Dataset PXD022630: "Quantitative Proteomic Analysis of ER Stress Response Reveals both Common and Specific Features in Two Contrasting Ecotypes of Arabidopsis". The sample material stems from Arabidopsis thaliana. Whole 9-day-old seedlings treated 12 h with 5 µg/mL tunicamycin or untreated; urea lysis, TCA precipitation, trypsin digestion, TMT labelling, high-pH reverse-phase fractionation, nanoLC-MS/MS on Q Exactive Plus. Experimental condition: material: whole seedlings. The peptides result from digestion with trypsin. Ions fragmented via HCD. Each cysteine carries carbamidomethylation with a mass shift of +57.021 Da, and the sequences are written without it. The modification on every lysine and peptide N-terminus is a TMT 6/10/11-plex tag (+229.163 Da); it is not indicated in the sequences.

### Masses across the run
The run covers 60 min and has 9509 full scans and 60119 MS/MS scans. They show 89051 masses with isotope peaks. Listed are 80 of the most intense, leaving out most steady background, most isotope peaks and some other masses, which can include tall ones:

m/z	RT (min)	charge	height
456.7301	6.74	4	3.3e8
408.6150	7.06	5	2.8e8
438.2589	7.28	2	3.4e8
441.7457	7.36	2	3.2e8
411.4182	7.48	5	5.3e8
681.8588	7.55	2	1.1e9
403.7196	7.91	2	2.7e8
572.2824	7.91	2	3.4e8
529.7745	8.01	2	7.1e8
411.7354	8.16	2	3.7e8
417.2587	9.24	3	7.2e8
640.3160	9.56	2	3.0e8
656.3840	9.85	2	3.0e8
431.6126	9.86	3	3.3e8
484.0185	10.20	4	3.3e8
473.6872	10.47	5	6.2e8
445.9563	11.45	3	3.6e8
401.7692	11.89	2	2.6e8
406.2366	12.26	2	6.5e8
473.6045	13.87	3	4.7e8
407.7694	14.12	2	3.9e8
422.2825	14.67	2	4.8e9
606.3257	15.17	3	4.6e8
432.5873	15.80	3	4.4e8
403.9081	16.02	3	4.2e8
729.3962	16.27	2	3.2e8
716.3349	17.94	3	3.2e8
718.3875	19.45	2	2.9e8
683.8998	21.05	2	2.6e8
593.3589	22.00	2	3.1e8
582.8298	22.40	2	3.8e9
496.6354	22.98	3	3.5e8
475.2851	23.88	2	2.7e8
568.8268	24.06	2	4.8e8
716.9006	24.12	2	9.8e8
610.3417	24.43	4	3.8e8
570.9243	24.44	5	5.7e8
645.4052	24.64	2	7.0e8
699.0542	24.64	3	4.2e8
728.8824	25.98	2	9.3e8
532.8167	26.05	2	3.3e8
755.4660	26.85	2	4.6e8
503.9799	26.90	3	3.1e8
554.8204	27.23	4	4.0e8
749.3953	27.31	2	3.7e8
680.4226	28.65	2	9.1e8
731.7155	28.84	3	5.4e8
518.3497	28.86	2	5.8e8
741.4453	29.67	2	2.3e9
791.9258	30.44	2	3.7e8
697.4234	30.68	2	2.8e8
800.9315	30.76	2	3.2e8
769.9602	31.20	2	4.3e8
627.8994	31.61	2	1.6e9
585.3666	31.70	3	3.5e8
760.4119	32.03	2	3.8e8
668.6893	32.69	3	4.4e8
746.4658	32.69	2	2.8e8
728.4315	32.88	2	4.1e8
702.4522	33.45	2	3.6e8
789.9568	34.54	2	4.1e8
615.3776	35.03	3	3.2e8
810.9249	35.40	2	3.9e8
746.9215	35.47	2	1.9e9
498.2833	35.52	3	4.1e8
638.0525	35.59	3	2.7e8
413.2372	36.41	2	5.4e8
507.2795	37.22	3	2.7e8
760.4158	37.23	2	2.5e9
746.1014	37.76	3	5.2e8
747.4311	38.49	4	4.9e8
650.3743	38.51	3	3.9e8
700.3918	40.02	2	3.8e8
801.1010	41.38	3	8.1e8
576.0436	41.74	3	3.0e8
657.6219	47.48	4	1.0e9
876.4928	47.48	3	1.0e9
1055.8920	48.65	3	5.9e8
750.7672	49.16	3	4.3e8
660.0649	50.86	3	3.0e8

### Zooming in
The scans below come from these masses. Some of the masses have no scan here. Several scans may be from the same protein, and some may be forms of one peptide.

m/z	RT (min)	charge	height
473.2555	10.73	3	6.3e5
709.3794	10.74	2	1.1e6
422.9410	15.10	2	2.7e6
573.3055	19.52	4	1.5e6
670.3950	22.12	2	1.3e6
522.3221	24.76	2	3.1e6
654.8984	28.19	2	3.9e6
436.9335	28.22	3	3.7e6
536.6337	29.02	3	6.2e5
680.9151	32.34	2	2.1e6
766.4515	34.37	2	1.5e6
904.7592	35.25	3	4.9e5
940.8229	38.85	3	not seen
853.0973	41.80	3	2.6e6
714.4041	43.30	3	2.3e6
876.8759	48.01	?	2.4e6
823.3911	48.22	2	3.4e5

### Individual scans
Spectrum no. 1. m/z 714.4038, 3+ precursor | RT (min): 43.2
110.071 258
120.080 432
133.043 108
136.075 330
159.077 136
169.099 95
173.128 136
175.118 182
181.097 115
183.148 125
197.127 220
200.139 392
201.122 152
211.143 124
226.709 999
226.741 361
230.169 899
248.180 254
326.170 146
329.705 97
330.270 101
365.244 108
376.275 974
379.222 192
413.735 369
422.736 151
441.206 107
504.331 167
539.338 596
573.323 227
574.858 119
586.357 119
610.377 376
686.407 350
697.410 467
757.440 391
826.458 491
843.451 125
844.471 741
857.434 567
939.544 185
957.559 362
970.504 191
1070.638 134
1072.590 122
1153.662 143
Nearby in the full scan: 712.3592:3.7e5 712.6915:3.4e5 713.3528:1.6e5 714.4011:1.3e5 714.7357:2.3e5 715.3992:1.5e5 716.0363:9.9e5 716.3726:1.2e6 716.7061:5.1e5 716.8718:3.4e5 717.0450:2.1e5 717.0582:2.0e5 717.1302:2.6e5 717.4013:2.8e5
Labelled peaks:
y1 376.275
y2 539.338
y3 610.377
y4 697.410
y5 857.434
y6 970.504
b3 573.323
b4 686.407
b5 757.440
b6 844.471
b7 957.559
b8 1070.638
b6-H2O 826.458
b7-H2O 939.544
b9-H2O 1153.662
internal-AS 159.077
internal-SL-CO 173.128
internal-SL 201.122
imm(C(cam)) 133.043
imm(Y) 136.075
cleaved tag 230.169
Plausible peptides:
1. QQSLASLLTLCSAYK (99%)

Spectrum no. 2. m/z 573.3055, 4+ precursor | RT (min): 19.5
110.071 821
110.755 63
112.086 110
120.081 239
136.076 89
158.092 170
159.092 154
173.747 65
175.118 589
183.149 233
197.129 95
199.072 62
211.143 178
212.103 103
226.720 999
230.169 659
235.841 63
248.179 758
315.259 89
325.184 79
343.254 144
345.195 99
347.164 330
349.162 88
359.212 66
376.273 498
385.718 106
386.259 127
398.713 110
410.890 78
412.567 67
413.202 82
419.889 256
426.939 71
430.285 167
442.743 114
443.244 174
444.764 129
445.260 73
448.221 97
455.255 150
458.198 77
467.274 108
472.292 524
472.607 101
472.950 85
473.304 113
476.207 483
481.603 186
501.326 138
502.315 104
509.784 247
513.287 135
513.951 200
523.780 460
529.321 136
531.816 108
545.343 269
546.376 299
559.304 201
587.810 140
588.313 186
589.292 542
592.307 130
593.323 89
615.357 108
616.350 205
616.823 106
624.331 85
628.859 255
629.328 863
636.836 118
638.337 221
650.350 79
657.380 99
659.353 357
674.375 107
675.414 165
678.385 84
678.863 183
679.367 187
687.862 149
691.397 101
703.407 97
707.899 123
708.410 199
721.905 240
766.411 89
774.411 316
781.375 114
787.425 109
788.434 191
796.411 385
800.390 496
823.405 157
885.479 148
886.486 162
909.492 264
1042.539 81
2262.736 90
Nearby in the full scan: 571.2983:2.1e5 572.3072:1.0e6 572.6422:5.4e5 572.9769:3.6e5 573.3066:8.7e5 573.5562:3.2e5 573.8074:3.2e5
Labelled peaks: none
Plausible peptides: none found

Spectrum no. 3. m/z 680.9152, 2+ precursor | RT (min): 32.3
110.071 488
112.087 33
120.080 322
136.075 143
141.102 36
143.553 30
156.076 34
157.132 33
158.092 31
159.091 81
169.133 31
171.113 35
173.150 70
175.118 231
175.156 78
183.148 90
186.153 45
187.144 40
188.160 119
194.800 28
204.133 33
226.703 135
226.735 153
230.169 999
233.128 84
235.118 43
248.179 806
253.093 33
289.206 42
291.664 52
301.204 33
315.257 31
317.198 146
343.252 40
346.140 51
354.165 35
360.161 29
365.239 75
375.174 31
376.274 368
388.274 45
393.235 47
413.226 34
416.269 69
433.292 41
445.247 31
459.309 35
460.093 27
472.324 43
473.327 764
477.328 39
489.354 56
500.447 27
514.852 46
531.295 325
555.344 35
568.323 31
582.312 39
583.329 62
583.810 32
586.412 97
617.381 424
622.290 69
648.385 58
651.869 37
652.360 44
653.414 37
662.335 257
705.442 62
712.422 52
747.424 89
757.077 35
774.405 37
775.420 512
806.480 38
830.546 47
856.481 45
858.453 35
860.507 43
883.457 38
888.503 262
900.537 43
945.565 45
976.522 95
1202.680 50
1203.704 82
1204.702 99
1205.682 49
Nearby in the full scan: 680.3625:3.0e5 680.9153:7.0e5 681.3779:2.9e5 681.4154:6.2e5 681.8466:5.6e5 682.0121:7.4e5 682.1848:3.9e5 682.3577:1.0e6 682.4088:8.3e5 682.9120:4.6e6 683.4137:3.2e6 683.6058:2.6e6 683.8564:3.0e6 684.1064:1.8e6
Labelled peaks:
y1 376.274
y2 473.327
y3 586.412
y6 945.565
b1 317.198
b2 416.269
b3 531.295
b4 662.335
b5 775.420
b6 888.503
a1 289.206
a2 388.274
a5 747.424
a6 860.507
internal-VDM 346.140
internal-DML 360.161
cleaved tag 230.169
Plausible peptides:
1. SVDMLIPK (99%)

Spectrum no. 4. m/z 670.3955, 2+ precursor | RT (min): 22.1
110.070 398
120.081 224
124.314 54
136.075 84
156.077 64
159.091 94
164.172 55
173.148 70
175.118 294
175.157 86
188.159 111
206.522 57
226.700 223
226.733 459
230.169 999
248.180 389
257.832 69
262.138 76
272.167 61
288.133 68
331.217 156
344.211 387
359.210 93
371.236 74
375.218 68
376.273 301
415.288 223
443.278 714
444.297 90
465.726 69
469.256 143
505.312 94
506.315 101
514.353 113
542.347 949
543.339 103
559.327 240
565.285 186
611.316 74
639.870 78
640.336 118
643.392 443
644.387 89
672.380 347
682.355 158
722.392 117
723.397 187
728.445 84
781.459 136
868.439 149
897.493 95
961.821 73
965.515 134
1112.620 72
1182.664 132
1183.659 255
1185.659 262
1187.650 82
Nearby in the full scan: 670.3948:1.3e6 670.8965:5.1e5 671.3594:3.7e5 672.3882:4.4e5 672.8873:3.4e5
Labelled peaks:
y1 376.273
y2 505.312
y4 781.459
b1 331.217
b2 444.297
b3 559.327
b4 722.392
imm(Y) 136.075
cleaved tag 230.169
Plausible peptides:
1. TIDYIEK (90%)

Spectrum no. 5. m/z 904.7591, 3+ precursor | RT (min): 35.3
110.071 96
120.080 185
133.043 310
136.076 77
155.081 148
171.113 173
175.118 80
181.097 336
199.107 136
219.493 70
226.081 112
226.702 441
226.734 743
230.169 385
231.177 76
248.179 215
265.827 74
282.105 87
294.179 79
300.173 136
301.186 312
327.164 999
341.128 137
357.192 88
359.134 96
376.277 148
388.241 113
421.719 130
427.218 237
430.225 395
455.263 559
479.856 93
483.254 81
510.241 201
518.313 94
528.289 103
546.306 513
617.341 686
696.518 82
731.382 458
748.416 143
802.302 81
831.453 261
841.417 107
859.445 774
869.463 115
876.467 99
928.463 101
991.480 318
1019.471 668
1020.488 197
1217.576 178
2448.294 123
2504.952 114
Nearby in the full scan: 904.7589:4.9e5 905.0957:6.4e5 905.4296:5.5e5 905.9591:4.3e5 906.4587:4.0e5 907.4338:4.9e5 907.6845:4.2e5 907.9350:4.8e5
Labelled peaks: none
Plausible peptides: no peptide assigned

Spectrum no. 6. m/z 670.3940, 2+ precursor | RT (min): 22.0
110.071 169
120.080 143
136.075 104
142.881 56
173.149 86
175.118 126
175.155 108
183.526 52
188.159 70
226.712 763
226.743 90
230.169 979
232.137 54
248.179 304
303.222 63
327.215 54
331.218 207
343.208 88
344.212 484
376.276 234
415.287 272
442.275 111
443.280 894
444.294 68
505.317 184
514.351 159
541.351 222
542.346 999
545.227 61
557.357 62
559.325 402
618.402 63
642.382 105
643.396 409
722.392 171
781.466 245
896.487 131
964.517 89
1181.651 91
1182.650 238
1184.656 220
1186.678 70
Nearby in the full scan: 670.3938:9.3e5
The same precursor as scan 4 and at about the same time. Recurring here: scan 4's b1, b3, b4, y1, y2 and y4.
Labelled peaks:
y1 376.276
y2 505.317
y3 618.402
y4 781.466
y5 896.487
b1 331.218
b3 559.325
b4 722.392
b6 964.517
a1 303.222
imm(Y) 136.075
cleaved tag 230.169
Plausible peptides:
1. TIDYIEK (95%)

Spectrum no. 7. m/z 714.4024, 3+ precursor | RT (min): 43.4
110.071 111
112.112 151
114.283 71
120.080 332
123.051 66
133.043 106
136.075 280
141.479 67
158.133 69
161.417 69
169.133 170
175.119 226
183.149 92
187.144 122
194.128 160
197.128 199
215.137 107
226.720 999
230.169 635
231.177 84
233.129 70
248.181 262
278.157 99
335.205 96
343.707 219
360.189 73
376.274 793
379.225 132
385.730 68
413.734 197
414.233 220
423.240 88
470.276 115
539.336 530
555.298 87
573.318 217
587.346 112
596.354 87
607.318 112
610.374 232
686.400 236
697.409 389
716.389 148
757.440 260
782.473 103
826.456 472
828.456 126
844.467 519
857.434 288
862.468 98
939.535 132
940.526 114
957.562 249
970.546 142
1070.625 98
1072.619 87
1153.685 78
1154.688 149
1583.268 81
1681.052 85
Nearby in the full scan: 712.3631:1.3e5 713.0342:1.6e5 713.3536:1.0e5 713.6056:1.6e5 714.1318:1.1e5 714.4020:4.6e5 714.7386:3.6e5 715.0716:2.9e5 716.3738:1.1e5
Same precursor as scan 1 and at about the same time. Shared peaks include that scan's b6, b7, b8, y1, y2, y3, y4 and y5.
Labelled peaks:
y1 376.274
y2 539.336
y3 610.374
y4 697.409
y5 857.434
y13 2+ 828.456
b3 573.318
b4 686.400
b5 757.440
b6 844.467
b7 957.562
b8 1070.625
b3-H2O 555.298
b6-H2O 826.456
b7-H2O 939.535
b7-NH3 940.526
b9-H2O 1153.685
internal-LT-CO 187.144
internal-LT-H2O 197.128
internal-LT 215.137
imm(C(cam)) 133.043
imm(Y) 136.075
cleaved tag 230.169
cleaved tag isotope 231.177
Plausible peptides:
1. QQSLASLLTLCSAYK (99%)

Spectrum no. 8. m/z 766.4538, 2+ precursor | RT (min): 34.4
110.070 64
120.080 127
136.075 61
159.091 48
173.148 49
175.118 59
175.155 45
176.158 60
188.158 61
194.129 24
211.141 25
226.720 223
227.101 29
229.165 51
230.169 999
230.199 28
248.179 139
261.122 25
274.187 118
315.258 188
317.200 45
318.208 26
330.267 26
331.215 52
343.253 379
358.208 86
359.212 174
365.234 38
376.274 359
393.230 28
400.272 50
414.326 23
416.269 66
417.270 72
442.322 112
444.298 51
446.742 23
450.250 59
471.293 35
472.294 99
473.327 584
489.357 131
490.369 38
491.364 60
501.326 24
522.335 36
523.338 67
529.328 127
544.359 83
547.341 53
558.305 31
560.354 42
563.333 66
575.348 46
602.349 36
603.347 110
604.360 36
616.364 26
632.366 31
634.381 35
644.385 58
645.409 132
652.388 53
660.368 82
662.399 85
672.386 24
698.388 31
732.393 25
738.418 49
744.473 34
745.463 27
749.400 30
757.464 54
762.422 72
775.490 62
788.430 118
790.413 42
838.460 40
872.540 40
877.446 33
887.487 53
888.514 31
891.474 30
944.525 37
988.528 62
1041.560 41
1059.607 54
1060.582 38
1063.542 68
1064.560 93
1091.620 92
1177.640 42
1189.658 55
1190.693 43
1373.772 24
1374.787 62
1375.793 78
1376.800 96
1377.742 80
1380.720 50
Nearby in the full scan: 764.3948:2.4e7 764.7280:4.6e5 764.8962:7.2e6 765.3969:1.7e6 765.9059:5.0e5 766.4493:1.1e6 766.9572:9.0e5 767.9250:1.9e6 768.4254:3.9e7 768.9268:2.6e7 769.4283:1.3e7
Labelled peaks:
y1 376.274
y2 473.327
y3 544.359
y4 645.409
y5 744.473
y6 872.540
y8 1189.658
b1 343.253
b2 529.328
b3 660.368
b4 788.430
b5 887.487
b6 988.528
b7 1059.607
b7-H2O 1041.560
a1 315.258
a2 501.326
a3 632.366
parent-H2O 2+ 757.464
imm(W) 159.091
cleaved tag 230.169
Plausible peptides:
1. IWMQVTAPK (99%)

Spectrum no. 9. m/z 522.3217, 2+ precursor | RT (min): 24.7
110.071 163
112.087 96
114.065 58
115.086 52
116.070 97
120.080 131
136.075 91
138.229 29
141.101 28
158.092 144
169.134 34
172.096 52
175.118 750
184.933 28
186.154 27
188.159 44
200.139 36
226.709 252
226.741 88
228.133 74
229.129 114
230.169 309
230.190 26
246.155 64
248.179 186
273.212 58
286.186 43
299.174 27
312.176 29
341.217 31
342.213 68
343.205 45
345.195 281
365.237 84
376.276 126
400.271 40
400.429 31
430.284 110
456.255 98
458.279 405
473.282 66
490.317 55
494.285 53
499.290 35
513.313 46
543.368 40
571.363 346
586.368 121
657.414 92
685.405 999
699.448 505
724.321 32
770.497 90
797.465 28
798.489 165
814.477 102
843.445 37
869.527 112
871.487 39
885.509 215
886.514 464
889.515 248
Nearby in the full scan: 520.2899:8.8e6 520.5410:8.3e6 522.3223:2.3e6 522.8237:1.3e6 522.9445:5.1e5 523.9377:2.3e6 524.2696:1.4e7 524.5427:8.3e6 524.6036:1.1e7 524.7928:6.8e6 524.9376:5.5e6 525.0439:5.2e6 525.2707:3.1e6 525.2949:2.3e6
Labelled peaks:
y1 175.118
y2 246.155
y4 473.282
y5 586.368
y6 699.448
b1 345.195
b2 458.279
b3 571.363
b4 685.405
b5 798.489
b6 869.527
y1-NH3 158.092
y2-NH3 229.129
y3-NH3 342.213
y4-NH3 456.255
a2 430.284
a3 543.368
a4 657.414
a5 770.497
parent-H2O 2+ 513.313
internal-LN-CO 200.139
internal-LN 228.133
internal-NIA 299.174
internal-LLN 341.217
imm(R-NH3) 112.087
cleaved tag 230.169
Plausible peptides:
1. DLLNIAR (85%)
2. DLLNLAR (5%)
Mass alone cannot separate the I and L versions.

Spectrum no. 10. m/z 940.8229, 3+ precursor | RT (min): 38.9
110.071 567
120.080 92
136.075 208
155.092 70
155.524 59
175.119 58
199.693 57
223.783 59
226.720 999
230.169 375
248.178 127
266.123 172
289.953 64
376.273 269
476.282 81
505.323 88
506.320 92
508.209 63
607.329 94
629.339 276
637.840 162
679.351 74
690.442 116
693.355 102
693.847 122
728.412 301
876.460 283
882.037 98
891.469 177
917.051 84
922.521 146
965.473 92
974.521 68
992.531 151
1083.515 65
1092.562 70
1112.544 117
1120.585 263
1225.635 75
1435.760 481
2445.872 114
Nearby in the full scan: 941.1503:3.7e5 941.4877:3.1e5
Labelled peaks:
y1 175.119
y4 476.282
y8 965.473
y9 1112.544
y10 1225.635
y12 1435.760
b4 629.339
b5 728.412
b6 891.469
b7 992.531
b8 1120.585
b10 2+ 693.355
b7-H2O 974.521
internal-QH 266.123
imm(H) 110.071
imm(F) 120.080
imm(Y) 136.075
cleaved tag 230.169
b10 2+ isotope 693.847
Plausible peptides:
1. GVENVYTQHQPLLFQTMESITR (99%)

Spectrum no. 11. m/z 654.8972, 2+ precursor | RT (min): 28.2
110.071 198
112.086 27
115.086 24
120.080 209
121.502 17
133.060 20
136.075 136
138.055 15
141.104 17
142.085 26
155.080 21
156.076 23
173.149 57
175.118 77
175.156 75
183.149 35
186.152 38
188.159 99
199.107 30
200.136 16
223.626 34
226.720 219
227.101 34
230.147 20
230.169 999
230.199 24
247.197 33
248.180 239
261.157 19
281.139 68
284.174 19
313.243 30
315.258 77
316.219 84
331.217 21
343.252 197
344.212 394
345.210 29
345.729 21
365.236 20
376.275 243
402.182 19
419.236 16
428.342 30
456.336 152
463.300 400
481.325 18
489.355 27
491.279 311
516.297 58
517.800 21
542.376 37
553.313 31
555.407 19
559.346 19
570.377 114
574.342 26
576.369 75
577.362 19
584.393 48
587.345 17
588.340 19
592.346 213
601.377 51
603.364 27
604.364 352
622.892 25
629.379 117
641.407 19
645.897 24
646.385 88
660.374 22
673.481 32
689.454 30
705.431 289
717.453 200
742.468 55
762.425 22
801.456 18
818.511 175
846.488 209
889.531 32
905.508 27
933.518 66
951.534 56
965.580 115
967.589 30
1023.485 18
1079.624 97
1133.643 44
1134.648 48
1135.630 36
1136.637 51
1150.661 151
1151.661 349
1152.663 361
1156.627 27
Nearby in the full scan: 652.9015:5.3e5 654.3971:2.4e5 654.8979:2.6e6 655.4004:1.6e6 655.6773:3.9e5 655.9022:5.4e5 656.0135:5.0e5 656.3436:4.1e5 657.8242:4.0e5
Labelled peaks:
y1 376.275
y2 463.300
y3 592.346
y4 705.431
y5 818.511
y6 965.580
b1 344.212
b2 491.279
b3 604.364
b4 717.453
b5 846.488
b6 933.518
y3-H2O 574.342
a1 316.219
a3 576.369
a4 689.454
parent-H2O 2+ 645.897
parent-NH3 2+ 646.385
imm(F) 120.080
cleaved tag 230.169
b1 isotope 345.210
Plausible peptides:
1. NFLLESK (99%)

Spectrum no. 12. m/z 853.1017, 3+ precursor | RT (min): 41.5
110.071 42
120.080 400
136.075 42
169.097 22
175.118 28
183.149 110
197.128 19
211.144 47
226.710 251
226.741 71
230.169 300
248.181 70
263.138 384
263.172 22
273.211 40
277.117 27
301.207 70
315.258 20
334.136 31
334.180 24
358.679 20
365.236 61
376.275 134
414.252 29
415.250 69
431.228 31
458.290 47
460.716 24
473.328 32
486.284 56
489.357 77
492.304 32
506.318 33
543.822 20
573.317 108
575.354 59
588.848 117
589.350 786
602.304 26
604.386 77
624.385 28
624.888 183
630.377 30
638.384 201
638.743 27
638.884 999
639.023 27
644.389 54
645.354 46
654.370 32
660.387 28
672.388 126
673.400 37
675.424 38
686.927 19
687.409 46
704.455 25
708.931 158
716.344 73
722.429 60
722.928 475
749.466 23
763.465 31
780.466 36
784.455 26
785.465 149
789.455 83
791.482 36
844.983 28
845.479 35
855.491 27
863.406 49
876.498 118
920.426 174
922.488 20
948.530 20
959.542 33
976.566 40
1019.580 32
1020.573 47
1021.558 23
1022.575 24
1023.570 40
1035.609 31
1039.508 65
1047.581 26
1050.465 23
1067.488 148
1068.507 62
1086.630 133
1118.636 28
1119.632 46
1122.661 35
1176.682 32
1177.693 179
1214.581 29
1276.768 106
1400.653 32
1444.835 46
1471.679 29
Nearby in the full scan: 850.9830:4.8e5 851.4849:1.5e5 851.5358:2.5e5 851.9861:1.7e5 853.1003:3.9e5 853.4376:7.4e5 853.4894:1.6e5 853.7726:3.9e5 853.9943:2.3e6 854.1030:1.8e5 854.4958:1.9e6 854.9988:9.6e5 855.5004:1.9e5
Labelled peaks:
y1 376.275
y2 489.357
y3 604.386
y4 675.424
y5 789.455
y6 876.498
y8 1086.630
y8 2+ 543.822
y11 2+ 672.388
b3 602.304
b4 716.344
b5 863.406
b6 920.426
b7 1067.488
b8 1214.581
b10 1400.653
b11 1471.679
y7-H2O 2+ 486.284
b7-NH3 1050.465
a7 1039.508
internal-FEG 334.136
imm(F) 120.080
cleaved tag 230.169
b7 isotope 1068.507
Plausible peptides:
1. ENENFGFFEGAPLSNADLK (99%)

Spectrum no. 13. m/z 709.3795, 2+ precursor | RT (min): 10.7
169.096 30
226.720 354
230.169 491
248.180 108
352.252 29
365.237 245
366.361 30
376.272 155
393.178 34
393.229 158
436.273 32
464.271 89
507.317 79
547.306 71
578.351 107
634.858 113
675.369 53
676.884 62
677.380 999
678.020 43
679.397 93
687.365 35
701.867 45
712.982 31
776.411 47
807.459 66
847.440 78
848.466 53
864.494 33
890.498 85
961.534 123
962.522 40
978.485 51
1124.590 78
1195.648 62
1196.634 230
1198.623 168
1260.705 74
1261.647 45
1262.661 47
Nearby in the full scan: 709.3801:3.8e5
Labelled peaks:
y1 376.272
y2 507.317
y3 578.351
y4 679.397
y5 807.459
b1 393.229
b2 464.271
y6-CH4SO 890.498
y7-CH4SO 961.534
b3-CH4SO 547.306
b4-CH4SO 675.369
b5-CH4SO 776.411
b6-CH4SO 847.440
b7-CH4SO 978.485
a1 365.237
a2 436.273
parent-CH4SO 2+ 677.380
cleaved tag 230.169
y7-CH4SO isotope 962.522
Plausible peptides:
1. YAM[Oxidation]QTAMK (99%)

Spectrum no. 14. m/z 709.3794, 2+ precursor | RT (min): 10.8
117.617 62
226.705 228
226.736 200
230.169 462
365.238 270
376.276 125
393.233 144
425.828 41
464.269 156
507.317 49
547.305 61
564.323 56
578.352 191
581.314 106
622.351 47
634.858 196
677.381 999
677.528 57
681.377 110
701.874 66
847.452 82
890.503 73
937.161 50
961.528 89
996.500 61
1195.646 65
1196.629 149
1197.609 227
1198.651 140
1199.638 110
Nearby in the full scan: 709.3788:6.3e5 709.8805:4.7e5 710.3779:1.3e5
Same precursor as scan 13 and at about the same time. Shared peaks include that scan's b1, b2, y1, y2 and y3.
Labelled peaks:
y1 376.276
y2 507.317
y3 578.352
b1 393.233
b2 464.269
y6-CH4SO 890.503
y7-CH4SO 961.528
b3-CH4SO 547.305
b6-CH4SO 847.452
a1 365.238
parent-CH4SO 2+ 677.381
cleaved tag 230.169
Plausible peptides:
1. YAM[Oxidation]QTAMK (99%)

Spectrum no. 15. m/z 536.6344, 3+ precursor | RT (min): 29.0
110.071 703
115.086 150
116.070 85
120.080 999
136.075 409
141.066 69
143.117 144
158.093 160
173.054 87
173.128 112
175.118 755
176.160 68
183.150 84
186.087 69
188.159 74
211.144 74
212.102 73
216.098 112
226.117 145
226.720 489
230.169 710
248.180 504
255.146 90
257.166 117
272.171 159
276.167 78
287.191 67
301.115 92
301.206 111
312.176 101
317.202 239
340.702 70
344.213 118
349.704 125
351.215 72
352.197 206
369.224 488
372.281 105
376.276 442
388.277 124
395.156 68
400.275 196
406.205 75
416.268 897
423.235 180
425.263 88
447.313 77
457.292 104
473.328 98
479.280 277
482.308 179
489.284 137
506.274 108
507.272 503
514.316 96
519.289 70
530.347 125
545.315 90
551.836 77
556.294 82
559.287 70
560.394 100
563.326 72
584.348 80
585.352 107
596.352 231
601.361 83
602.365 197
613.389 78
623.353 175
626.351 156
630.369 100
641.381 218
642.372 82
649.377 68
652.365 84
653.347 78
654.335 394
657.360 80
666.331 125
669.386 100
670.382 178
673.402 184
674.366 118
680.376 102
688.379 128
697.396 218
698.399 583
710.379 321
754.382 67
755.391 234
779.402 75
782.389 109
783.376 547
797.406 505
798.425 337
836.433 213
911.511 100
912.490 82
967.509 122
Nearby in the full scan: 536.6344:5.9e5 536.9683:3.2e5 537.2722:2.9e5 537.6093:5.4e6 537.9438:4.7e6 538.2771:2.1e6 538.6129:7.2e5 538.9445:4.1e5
Labelled peaks:
y1 175.118
y2 276.167
y3 423.235
y5 623.353
y5 2+ 312.176
y6 710.379
y7 797.406
y9 967.509
b1 317.202
b2 416.268
b4 641.381
b5 698.399
y1-NH3 158.093
y3-NH3 406.205
y4-NH3 519.289
y7-H2O 779.402
b5-H2O 680.376
a2 388.277
a4 613.389
imm(F) 120.080
cleaved tag 230.169
Plausible peptides:
1. SVPQGLSSSIFTR (99%)

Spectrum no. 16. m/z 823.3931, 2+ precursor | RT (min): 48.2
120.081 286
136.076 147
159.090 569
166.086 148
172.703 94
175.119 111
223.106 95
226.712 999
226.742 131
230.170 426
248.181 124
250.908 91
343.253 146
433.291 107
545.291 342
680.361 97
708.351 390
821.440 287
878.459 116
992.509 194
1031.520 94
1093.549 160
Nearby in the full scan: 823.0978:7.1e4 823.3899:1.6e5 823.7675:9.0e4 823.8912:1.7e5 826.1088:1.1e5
Labelled peaks:
y1 166.086
y2 223.106
b2 545.291
b3 708.351
b4 821.440
b5 878.459
b6 992.509
b7 1093.549
a3 680.361
imm(F) 120.081
imm(Y) 136.076
imm(W) 159.090
cleaved tag 230.170
Plausible peptides:
1. WEYIGNTWGSGF (99%)

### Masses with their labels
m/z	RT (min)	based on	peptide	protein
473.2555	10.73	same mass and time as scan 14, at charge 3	YAM[Oxidation]QTAMK	TIC40
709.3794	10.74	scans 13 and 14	YAM[Oxidation]QTAMK	TIC40
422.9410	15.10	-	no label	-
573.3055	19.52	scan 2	no label	-
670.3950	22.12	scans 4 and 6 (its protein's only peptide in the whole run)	TIDYIEK	ACR3 (rests on one peptide)
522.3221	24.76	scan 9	DLLNIAR	VPS45 (or a close relative)
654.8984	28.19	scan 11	NFLLESK	APM1
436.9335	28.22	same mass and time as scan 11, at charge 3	NFLLESK	APM1
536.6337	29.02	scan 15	SVPQGLSSSIFTR	ALDH7B4
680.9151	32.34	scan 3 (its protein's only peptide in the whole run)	SVDMLIPK	Eukaryotic translation initiation factor 3 subunit J (A0A654G5P2) (rests on one peptide)
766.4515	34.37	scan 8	IWMQVTAPK	ALDH7B4
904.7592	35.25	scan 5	no label	-
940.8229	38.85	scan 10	GVENVYTQHQPLLFQTMESITR	VPS45
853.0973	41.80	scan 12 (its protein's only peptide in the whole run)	ENENFGFFEGAPLSNADLK	F21C20.70 (rests on one peptide)
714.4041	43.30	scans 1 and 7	QQSLASLLTLCSAYK	APM1
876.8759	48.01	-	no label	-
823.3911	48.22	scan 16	WEYIGNTWGSGF	APM1

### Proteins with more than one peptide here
- Scans 1, 7, 11 and 16: 3 peptides of Aminopeptidase M1 (APM1, Q8VZH2). These scans cover residues 503-509, 588-602 and 797-808 of its 879 residues.
- Scans 8 and 15: 2 peptides of Aldehyde dehydrogenase family 7 member B4 (ALDH7B4, Q9SYG7). These scans cover residues 71-79 and 419-431 of its 508 residues.
- Scans 9 and 10: 2 peptides of Vacuolar protein sorting-associated protein 45 homolog (VPS45, O49048). These scans cover residues 452-458 and 466-487 of its 569 residues. 1 of the peptides could also come from a close relative.